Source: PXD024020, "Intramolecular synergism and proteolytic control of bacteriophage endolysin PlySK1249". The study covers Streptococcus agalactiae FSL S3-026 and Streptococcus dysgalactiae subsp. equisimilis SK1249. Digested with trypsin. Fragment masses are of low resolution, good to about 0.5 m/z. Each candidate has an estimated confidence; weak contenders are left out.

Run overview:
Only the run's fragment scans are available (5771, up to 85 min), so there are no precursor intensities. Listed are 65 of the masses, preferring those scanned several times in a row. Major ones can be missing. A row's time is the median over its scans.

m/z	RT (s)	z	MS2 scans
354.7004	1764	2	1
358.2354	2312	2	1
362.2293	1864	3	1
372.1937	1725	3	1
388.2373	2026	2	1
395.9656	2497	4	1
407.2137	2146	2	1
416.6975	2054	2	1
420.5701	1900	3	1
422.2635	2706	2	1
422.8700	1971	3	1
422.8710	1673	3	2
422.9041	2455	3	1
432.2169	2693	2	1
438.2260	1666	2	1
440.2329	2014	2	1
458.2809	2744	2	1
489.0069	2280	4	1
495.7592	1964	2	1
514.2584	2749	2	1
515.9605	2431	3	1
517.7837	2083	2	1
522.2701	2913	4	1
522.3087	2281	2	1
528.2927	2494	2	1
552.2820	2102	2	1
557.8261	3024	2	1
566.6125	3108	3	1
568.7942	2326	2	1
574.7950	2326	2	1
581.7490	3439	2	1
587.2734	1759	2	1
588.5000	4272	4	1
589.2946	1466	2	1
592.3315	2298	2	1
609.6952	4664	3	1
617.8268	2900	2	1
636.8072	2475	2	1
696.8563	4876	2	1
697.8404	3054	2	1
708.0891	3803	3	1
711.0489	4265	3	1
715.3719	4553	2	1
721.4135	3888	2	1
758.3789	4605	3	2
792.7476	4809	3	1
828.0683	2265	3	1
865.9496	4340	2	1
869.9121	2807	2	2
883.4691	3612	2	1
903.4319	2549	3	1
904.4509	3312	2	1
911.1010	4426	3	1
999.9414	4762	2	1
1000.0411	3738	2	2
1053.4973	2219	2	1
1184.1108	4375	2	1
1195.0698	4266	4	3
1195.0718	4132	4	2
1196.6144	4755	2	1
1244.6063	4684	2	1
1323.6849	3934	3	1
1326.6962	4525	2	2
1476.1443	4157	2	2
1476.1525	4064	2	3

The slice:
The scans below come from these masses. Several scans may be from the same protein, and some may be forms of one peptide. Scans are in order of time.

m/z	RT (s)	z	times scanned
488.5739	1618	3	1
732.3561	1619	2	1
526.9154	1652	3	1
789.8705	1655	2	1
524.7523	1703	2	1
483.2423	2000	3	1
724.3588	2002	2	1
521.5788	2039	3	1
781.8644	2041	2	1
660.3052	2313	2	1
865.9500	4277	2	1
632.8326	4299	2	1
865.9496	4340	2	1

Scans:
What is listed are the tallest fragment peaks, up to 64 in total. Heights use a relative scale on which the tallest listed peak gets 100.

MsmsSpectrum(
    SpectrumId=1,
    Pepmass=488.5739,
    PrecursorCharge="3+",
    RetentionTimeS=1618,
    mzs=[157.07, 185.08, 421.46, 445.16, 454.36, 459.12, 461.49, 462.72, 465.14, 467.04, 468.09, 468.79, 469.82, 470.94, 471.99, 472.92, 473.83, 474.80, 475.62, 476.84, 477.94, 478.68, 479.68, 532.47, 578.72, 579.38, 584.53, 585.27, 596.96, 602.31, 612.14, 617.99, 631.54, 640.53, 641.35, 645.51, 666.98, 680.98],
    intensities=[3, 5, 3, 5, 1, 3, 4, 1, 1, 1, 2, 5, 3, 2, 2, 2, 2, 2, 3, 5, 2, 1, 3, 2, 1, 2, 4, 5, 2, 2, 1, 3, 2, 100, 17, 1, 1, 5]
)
Call: AISEDAM[Oxidation]KPAESAK 90%
Peak assignments: 640.53 y12(2+) | 585.27 y6-NH3 | 185.08 b2 | 157.07 a2 | 474.80 y9(2+) | 596.96 y11(2+)

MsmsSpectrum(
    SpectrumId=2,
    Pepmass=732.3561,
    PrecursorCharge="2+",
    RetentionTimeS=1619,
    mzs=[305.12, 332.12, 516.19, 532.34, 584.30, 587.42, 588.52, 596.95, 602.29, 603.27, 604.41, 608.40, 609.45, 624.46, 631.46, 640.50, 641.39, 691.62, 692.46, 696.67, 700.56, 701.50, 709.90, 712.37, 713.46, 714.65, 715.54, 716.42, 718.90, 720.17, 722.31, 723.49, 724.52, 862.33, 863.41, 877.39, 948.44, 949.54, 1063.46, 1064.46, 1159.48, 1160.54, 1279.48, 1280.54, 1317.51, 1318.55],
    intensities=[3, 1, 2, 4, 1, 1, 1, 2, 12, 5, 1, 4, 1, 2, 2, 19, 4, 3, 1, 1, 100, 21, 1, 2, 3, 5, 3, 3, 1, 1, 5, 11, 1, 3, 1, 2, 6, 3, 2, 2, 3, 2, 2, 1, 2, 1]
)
Call: AISEDAM[Oxidation]KPAESAK 99%
Peak assignments: 640.50 y12(2+) | 602.29 y6 | 723.49 prec-H2O(2+) | 948.44 y9 | 603.27 y6+i | 532.34 y10(2+) | 305.12 y3 | 1159.48 b11 | 862.33 b8 | 713.46 y7-NH3 | 949.54 y9+i | 596.95 y11(2+) | 712.37 y7-H2O | 516.19 b5 | 1160.54 b11+i | 1317.51 b13 | 863.41 b8+i | 1318.55 b13+i

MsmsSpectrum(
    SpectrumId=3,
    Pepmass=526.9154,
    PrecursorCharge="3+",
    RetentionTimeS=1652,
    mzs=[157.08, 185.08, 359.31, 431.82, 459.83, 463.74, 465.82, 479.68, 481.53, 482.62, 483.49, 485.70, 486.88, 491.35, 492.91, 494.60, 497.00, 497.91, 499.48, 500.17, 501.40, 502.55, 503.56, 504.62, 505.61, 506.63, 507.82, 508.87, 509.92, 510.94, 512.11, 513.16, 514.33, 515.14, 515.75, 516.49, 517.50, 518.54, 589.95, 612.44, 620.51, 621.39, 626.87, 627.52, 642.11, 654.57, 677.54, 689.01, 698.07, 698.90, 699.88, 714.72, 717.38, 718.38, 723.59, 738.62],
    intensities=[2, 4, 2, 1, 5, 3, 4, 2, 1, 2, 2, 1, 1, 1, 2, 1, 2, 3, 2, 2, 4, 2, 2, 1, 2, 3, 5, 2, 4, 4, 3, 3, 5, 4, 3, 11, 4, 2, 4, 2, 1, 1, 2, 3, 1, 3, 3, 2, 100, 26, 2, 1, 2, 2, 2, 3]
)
Call: AISEDAM[Oxidation]KPAESAKD 99%
Peak assignments: 698.07 y13(2+) | 589.95 y11(2+) | 185.08 b2 | 515.75 b10(2+) | 157.08 a2

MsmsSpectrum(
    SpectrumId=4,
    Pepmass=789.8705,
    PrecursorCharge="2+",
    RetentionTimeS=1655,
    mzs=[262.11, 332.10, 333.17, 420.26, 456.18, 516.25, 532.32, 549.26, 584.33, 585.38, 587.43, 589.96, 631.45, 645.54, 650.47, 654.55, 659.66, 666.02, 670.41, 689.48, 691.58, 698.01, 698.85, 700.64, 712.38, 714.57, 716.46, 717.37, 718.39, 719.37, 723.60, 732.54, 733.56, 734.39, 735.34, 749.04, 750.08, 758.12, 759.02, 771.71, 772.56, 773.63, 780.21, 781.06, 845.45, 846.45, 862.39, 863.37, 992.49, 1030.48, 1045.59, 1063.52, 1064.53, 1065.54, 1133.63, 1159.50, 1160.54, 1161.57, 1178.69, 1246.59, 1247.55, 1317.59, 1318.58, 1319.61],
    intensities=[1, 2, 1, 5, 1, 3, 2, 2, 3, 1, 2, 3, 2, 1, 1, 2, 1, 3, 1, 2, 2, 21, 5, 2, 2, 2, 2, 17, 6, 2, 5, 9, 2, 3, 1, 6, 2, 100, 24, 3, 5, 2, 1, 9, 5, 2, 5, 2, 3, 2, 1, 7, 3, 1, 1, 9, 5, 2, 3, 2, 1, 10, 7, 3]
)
Against scan 2, the neutral mass is about 115.03 Da heavier. Recurring here: scan 2's b5, b8, b11 and b13. Moved by the same mass, divided by the ion's charge: scan 2's y3 to 420.26 (y4 here), y6 to 717.37 (y7 here), y9 to 1063.52 (y10 here), y10(2+) to 589.96 (y11(2+) here), y11(2+) to 654.55 (y12(2+) here).
Call: AISEDAM[Oxidation]KPAESAKD 99%
Peak assignments: 698.01 y13(2+) | 717.37 y7 | 1317.59 b13 | 781.06 prec-H2O(2+) | 1159.50 b11 | 1063.52 y10 | 1318.58 b13+i | 718.39 y7+i | 420.26 y4 | 862.39 b8 | 1064.53 y10+i | 734.39 b7 | 589.96 y11(2+) | 516.25 b5 | 1178.69 y11 | 992.49 y9 | 863.37 b8+i | 654.55 y12(2+) | 1246.59 b12 | 549.26 y5 | 1030.48 b10 | 262.11 y2 | 1247.55 b12+i | 735.34 b7+i

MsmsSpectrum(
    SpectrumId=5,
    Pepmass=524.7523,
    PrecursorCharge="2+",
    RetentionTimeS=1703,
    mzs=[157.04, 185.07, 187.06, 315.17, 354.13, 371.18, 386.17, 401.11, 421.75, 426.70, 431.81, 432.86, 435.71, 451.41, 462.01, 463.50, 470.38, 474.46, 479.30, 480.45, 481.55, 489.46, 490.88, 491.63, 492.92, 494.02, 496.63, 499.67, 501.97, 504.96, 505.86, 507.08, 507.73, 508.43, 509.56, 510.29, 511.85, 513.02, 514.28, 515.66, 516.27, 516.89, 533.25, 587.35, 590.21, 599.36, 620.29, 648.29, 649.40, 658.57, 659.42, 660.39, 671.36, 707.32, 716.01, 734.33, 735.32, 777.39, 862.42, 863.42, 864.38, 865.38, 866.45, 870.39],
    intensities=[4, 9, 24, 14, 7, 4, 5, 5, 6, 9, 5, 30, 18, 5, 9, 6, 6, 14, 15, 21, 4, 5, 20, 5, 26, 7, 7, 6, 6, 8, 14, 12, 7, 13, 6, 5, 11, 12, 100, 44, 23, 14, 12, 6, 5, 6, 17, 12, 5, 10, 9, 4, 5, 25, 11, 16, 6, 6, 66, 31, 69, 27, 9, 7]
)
Compared with scan 2, this peptide measures about 415.21 Da lighter. Shared peaks include that scan's b8. Shifted by that mass, divided by the ion's charge: that scan's y6 to 187.06 (y2 here), y9 to 533.25 (y5 here), y12(2+) to 432.86 (y8(2+) here).
Call: AISEDAM[Oxidation]KPA 99%
Peak assignments: 864.38 y8 | 862.42 b8 | 515.66 prec-H2O(2+) | 863.42 b8+i | 432.86 y8(2+) | 865.38 y8+i | 187.06 y2 | 480.45 b9(2+) or y9-H2O(2+) | 734.33 b7 | 315.17 y3 | 648.29 y6 | 533.25 y5 | 185.07 b2 | 735.32 b7+i | 587.35 b6 | 777.39 y7 | 401.11 b4 | 649.40 y6+i | 157.04 a2

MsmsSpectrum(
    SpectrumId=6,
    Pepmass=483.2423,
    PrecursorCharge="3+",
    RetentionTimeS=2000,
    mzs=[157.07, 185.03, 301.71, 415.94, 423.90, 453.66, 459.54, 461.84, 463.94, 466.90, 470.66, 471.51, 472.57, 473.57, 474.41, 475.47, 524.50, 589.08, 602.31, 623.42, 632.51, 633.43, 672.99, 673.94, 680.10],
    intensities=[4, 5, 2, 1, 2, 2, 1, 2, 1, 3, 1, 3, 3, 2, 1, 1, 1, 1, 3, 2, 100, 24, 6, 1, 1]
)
Compared with scan 1, the neutral mass is about 15.99 Da lighter. Shared peaks include scan 1's b2. Shifted by that mass, divided by the ion's charge: scan 1's y9(2+) to 466.90, y12(2+) to 632.51.
Call: AISEDAMKPAESAK 90%
Peak assignments: 632.51 y12(2+) | 185.03 b2 | 157.07 a2 | 602.31 y6 | 466.90 y9(2+) | 423.90 b8(2+)

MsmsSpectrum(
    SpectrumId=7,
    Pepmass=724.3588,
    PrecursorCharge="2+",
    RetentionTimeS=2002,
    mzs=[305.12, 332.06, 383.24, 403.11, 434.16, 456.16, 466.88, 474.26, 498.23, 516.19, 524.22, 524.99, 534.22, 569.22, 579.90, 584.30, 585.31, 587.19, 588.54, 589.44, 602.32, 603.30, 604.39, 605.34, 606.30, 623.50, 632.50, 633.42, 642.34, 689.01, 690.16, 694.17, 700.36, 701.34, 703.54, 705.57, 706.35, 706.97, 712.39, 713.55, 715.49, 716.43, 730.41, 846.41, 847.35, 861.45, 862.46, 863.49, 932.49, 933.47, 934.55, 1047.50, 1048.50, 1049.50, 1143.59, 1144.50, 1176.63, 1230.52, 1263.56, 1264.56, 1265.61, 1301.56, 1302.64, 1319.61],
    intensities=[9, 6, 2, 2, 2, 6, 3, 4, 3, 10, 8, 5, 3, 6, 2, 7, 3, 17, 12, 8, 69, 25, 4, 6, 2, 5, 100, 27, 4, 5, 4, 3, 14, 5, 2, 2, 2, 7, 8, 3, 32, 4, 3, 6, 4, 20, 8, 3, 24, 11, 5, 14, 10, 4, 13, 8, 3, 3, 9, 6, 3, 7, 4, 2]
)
Same neutral mass as scan 6, in a different charge state and at about the same time. Shared peaks include that scan's y6, y9(2+) and y12(2+).
Call: AISEDAMKPAESAK 99%
Peak assignments: 632.50 y12(2+) | 602.32 y6 | 715.49 prec-H2O(2+) | 603.30 y6+i | 932.49 y9 | 861.45 y8 | 587.19 b6 | 700.36 b7-H2O | 1047.50 y10 | 1143.59 b11 | 933.47 y9+i | 1048.50 y10+i | 516.19 b5 | 1263.56 y12 | 305.12 y3 | 712.39 y7-H2O | 1144.50 b11+i | 862.46 y8+i | 524.22 y10(2+) | 584.30 y6-H2O | 1301.56 b13 | 1264.56 y12+i | 569.22 b6-H2O | 846.41 b8 | 701.34 b7-H2O+i | 689.01 y13(2+) | 1302.64 b13+i | 847.35 b8+i | 1230.52 b12 | 713.55 y7-H2O+i | 730.41 y7 | 1176.63 y11 | 466.88 y9(2+) | 498.23 b5-H2O | 383.24 b4-H2O | 434.16 y4

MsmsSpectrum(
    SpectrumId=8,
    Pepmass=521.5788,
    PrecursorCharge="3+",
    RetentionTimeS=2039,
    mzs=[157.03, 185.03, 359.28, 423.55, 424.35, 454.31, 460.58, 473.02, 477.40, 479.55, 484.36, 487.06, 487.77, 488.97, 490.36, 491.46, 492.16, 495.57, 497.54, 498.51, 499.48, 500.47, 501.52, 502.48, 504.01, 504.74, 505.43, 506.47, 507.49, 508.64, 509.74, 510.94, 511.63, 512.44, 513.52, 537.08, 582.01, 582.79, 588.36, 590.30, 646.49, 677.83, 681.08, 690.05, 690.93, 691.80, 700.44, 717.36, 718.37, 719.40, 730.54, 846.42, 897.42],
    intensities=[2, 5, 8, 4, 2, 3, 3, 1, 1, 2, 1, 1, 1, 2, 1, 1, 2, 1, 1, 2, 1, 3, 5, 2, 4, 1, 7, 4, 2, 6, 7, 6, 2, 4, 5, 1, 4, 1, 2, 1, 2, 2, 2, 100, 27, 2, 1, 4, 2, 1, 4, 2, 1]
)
Relative to scan 3, this peptide measures about 16.01 Da lighter. Recurring here: scan 3's b2. Shifted by that mass, divided by the ion's charge: scan 3's y11(2+) to 582.01, y13(2+) to 690.05.
Call: AISEDAMKPAESAKD 90%
Peak assignments: 690.05 y13(2+) | 359.28 y7(2+) | 185.03 b2 | 582.01 y11(2+) | 717.36 y7 | 488.97 y9(2+) | 846.42 b8

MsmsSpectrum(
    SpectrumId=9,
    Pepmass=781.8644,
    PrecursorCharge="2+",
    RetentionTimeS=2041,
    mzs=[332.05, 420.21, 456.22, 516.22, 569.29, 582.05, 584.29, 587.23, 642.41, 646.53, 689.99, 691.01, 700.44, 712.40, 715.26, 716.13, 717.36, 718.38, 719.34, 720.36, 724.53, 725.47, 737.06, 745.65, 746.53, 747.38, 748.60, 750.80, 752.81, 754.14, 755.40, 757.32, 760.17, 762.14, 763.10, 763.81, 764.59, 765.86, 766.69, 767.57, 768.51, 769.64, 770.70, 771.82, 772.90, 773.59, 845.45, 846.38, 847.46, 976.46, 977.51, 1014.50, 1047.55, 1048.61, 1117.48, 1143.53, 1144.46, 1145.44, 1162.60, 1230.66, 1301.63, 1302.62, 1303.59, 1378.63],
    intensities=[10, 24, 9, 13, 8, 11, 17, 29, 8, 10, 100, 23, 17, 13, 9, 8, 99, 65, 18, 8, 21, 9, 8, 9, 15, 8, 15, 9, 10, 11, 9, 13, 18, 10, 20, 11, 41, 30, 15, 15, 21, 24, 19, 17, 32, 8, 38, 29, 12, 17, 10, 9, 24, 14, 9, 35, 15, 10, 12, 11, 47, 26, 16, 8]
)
Same neutral mass as scan 8, at another charge and at about the same time. Shared peaks include scan 8's y7, y11(2+) and y13(2+).
Call: AISEDAMKPAESAKD 90%
Peak assignments: 689.99 y13(2+) | 717.36 y7 | 1301.63 b13 | 845.45 y8 | 1143.53 b11 | 772.90 prec-H2O(2+) | 587.23 b6 | 1302.62 b13+i | 1047.55 y10 | 420.21 y4 | 976.46 y9 | 746.53 y14(2+) | 1144.46 b11+i | 1048.61 y10+i | 516.22 b5 | 1162.60 y11 | 1230.66 b12 | 582.05 y11(2+) | 646.53 y12(2+) | 977.51 y9+i | 1014.50 b10 | 569.29 b6-H2O | 1378.63 y13

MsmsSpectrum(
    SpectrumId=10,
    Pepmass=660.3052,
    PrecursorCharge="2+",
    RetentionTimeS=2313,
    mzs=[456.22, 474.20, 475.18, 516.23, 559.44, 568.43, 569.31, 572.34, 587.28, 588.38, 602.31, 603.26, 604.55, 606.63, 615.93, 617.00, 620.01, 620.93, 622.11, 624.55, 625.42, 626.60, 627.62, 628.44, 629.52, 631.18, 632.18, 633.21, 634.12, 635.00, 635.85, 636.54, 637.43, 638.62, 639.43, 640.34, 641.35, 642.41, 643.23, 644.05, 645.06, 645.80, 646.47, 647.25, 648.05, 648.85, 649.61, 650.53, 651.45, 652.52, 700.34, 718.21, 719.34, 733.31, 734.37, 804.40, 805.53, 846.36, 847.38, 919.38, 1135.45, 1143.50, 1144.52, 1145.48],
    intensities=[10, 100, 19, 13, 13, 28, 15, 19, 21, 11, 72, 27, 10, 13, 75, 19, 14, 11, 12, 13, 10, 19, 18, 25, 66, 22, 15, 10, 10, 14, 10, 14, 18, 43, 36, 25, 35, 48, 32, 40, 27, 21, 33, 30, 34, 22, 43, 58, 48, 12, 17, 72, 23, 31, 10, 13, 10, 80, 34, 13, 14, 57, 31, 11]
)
Relative to scan 7, the neutral mass is about 128.11 Da lighter. Shared peaks include that scan's b5, b6, b8 and b11. Shifted by that mass: that scan's y6 to 474.20 (y5 here), y7 to 602.31 (y6 here), y8 to 733.31 (y7 here), y9 to 804.40 (y8 here), y10 to 919.38 (y9 here).
Call: AISEDAMKPAESA 90%
Peak assignments: 474.20 y5 | 846.36 b8 | 615.93 b12(2+) or y12-H2O(2+) | 602.31 y6 | 718.21 b7 | 1143.50 b11 | 847.38 b8+i | 733.31 y7 | 1144.52 b11+i | 568.43 y11(2+) | 603.26 y6+i | 719.34 b7+i | 587.28 b6 | 475.18 y5+i | 700.34 b7-H2O | 1135.45 y11 | 919.38 y9 | 516.23 b5 | 804.40 y8 | 456.22 y5-H2O | 734.37 y7+i

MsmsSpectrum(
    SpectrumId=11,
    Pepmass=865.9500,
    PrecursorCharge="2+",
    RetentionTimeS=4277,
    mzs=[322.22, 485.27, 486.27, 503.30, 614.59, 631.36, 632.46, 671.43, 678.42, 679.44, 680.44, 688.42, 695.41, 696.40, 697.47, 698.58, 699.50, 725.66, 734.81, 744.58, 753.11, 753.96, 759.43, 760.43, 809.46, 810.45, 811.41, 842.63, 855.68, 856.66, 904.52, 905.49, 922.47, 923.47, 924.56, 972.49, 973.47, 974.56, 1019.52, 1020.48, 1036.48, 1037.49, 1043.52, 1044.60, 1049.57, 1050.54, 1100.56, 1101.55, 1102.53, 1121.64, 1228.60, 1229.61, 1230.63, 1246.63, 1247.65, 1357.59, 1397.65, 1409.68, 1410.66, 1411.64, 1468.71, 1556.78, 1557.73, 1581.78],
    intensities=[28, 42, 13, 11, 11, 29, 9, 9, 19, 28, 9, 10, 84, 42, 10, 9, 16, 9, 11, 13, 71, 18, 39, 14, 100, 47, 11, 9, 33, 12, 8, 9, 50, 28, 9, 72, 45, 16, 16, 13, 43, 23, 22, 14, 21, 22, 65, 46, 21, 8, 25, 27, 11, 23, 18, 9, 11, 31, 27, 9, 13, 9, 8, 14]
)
Call: ILFEQGAYNPLYFR 99%
Peak assignments: 809.46 y6 | 695.41 y5 | 972.49 y7 | 753.11 y12(2+) | 1100.56 y9 | 922.47 b8 | 810.45 y6+i | 1101.55 y9+i | 973.47 y7+i | 1036.48 b9 | 696.40 y5+i | 485.27 y3 | 759.43 b7 | 1409.68 b12 | 631.36 b5 | 923.47 b8+i | 322.22 y2 | 679.44 y11(2+) | 1229.61 b11-NH3 | 1410.66 b12+i | 1228.60 y10 | 1246.63 b11 | 1037.49 b9+i | 1043.52 y8 | 678.42 y5-NH3 | 1247.65 b11+i | 1019.52 b9-NH3 | 1044.60 y8+i | 760.43 b7+i | 486.27 y3+i | 1020.48 b9-NH3+i | 1230.63 b11-NH3+i | 503.30 b4 | 688.42 b6 | 1357.59 y11 | 905.49 b8-NH3 | 671.43 b6-NH3 | 632.46 b5+i | 1556.78 b13 | 904.52 b8-H2O | 1557.73 b13+i

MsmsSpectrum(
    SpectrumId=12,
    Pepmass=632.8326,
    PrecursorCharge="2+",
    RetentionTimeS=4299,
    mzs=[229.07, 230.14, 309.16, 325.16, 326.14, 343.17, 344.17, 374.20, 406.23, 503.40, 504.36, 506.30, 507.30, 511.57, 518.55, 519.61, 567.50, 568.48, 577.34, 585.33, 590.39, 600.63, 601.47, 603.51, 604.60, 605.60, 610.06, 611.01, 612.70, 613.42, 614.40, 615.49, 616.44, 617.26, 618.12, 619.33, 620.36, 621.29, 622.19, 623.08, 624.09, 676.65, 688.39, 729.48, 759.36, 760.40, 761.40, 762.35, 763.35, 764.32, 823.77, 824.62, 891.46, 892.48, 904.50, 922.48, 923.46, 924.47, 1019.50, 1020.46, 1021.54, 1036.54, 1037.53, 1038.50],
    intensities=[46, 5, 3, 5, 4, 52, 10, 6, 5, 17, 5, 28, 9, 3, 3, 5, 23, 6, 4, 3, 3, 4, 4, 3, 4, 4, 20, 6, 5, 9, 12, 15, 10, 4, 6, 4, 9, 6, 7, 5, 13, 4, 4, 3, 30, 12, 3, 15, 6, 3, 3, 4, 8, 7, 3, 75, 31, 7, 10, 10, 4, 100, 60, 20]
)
Compared with scan 11, the neutral mass is about 466.23 Da lighter. Recurring here: that scan's b4, b6, b7, b8 and b9. Moved by the same mass: that scan's y5 to 229.07 (y2 here), y6 to 343.17 (y3 here), y7 to 506.30 (y4 here), y8 to 577.34 (y5 here), y10 to 762.35 (y7 here).
Call: ILFEQGAYNPL 99%
Peak assignments: 1036.54 b9 | 922.48 b8 | 1037.53 b9+i | 343.17 y3 | 229.07 y2 | 923.46 b8+i | 759.36 b7 | 506.30 y4 | 1038.50 y9 | 503.40 b4 | 762.35 y7 | 624.09 prec-H2O(2+) | 760.40 b7+i | 614.40 b5-NH3 | 1019.50 b9-NH3 | 507.30 y4+i | 613.42 b5-H2O | 891.46 y8 | 763.35 y7+i | 374.20 b3 | 504.36 b4+i | 325.16 y3-H2O | 688.39 b6 | 577.34 y5 | 904.50 b8-H2O

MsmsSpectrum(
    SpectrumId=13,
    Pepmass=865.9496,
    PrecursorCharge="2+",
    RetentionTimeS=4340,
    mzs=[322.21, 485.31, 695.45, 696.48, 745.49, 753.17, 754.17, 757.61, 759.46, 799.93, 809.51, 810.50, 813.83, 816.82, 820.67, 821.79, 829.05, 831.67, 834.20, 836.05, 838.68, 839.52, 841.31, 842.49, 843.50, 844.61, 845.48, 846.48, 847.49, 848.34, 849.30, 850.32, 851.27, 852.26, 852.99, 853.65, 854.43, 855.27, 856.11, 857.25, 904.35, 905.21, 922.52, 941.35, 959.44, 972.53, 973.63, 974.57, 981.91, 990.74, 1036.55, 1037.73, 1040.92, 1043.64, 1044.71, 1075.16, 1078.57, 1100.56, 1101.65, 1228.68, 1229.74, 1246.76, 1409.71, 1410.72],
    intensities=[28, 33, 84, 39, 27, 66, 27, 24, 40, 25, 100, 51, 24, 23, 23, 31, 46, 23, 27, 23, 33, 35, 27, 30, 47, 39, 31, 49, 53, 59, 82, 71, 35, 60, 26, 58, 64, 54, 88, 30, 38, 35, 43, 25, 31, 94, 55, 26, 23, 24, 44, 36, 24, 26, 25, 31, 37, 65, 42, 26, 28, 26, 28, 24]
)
Same precursor as scan 11. Recurring here: that scan's y3, y5, y6, y7, y8, y9, y10 and y12(2+).
Call: ILFEQGAYNPLYFR 99%
Peak assignments: 809.51 y6 | 972.53 y7 | 695.45 y5 | 753.17 y12(2+) | 1100.56 y9 | 973.63 y7+i | 810.50 y6+i | 1036.55 b9 | 922.52 b8 | 1101.65 y9+i | 759.46 b7 | 696.48 y5+i | 1037.73 b9+i | 485.31 y3 | 322.21 y2 | 1229.74 b11-NH3 | 1409.71 b12 | 1043.64 y8 | 1246.76 b11 | 1228.68 y10 | 1410.72 b12+i

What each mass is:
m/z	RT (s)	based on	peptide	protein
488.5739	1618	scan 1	AISEDAM[Oxidation]KPAESAK	ABC transporter substrate-binding protein (A0A837KYM0)
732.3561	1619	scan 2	AISEDAM[Oxidation]KPAESAK	ABC transporter substrate-binding protein (A0A837KYM0)
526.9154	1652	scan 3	AISEDAM[Oxidation]KPAESAKD	ABC transporter substrate-binding protein (A0A837KYM0)
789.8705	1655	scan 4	AISEDAM[Oxidation]KPAESAKD	ABC transporter substrate-binding protein (A0A837KYM0)
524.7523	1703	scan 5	AISEDAM[Oxidation]KPA	ABC transporter substrate-binding protein (A0A837KYM0)
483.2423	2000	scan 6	AISEDAMKPAESAK	ABC transporter substrate-binding protein (A0A837KYM0)
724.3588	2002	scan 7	AISEDAMKPAESAK	ABC transporter substrate-binding protein (A0A837KYM0)
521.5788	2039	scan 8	AISEDAMKPAESAKD	ABC transporter substrate-binding protein (A0A837KYM0)
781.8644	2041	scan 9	AISEDAMKPAESAKD	ABC transporter substrate-binding protein (A0A837KYM0)
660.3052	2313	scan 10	AISEDAMKPAESA	ABC transporter substrate-binding protein (A0A837KYM0)
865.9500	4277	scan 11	ILFEQGAYNPLYFR	ABC transporter substrate-binding protein (A0A837KYM0)
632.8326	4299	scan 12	ILFEQGAYNPL	ABC transporter substrate-binding protein (A0A837KYM0)
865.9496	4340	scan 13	ILFEQGAYNPLYFR	ABC transporter substrate-binding protein (A0A837KYM0)

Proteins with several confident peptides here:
- Scans 1, 2, 3, 4, 5, 6, 7, 8, 9, 10, 11, 12 and 13: 6 peptides of ABC transporter substrate-binding protein (WA04_08645, A0A837KYM0). These scans cover residues 487-501 and 508-521 of its 551 residues.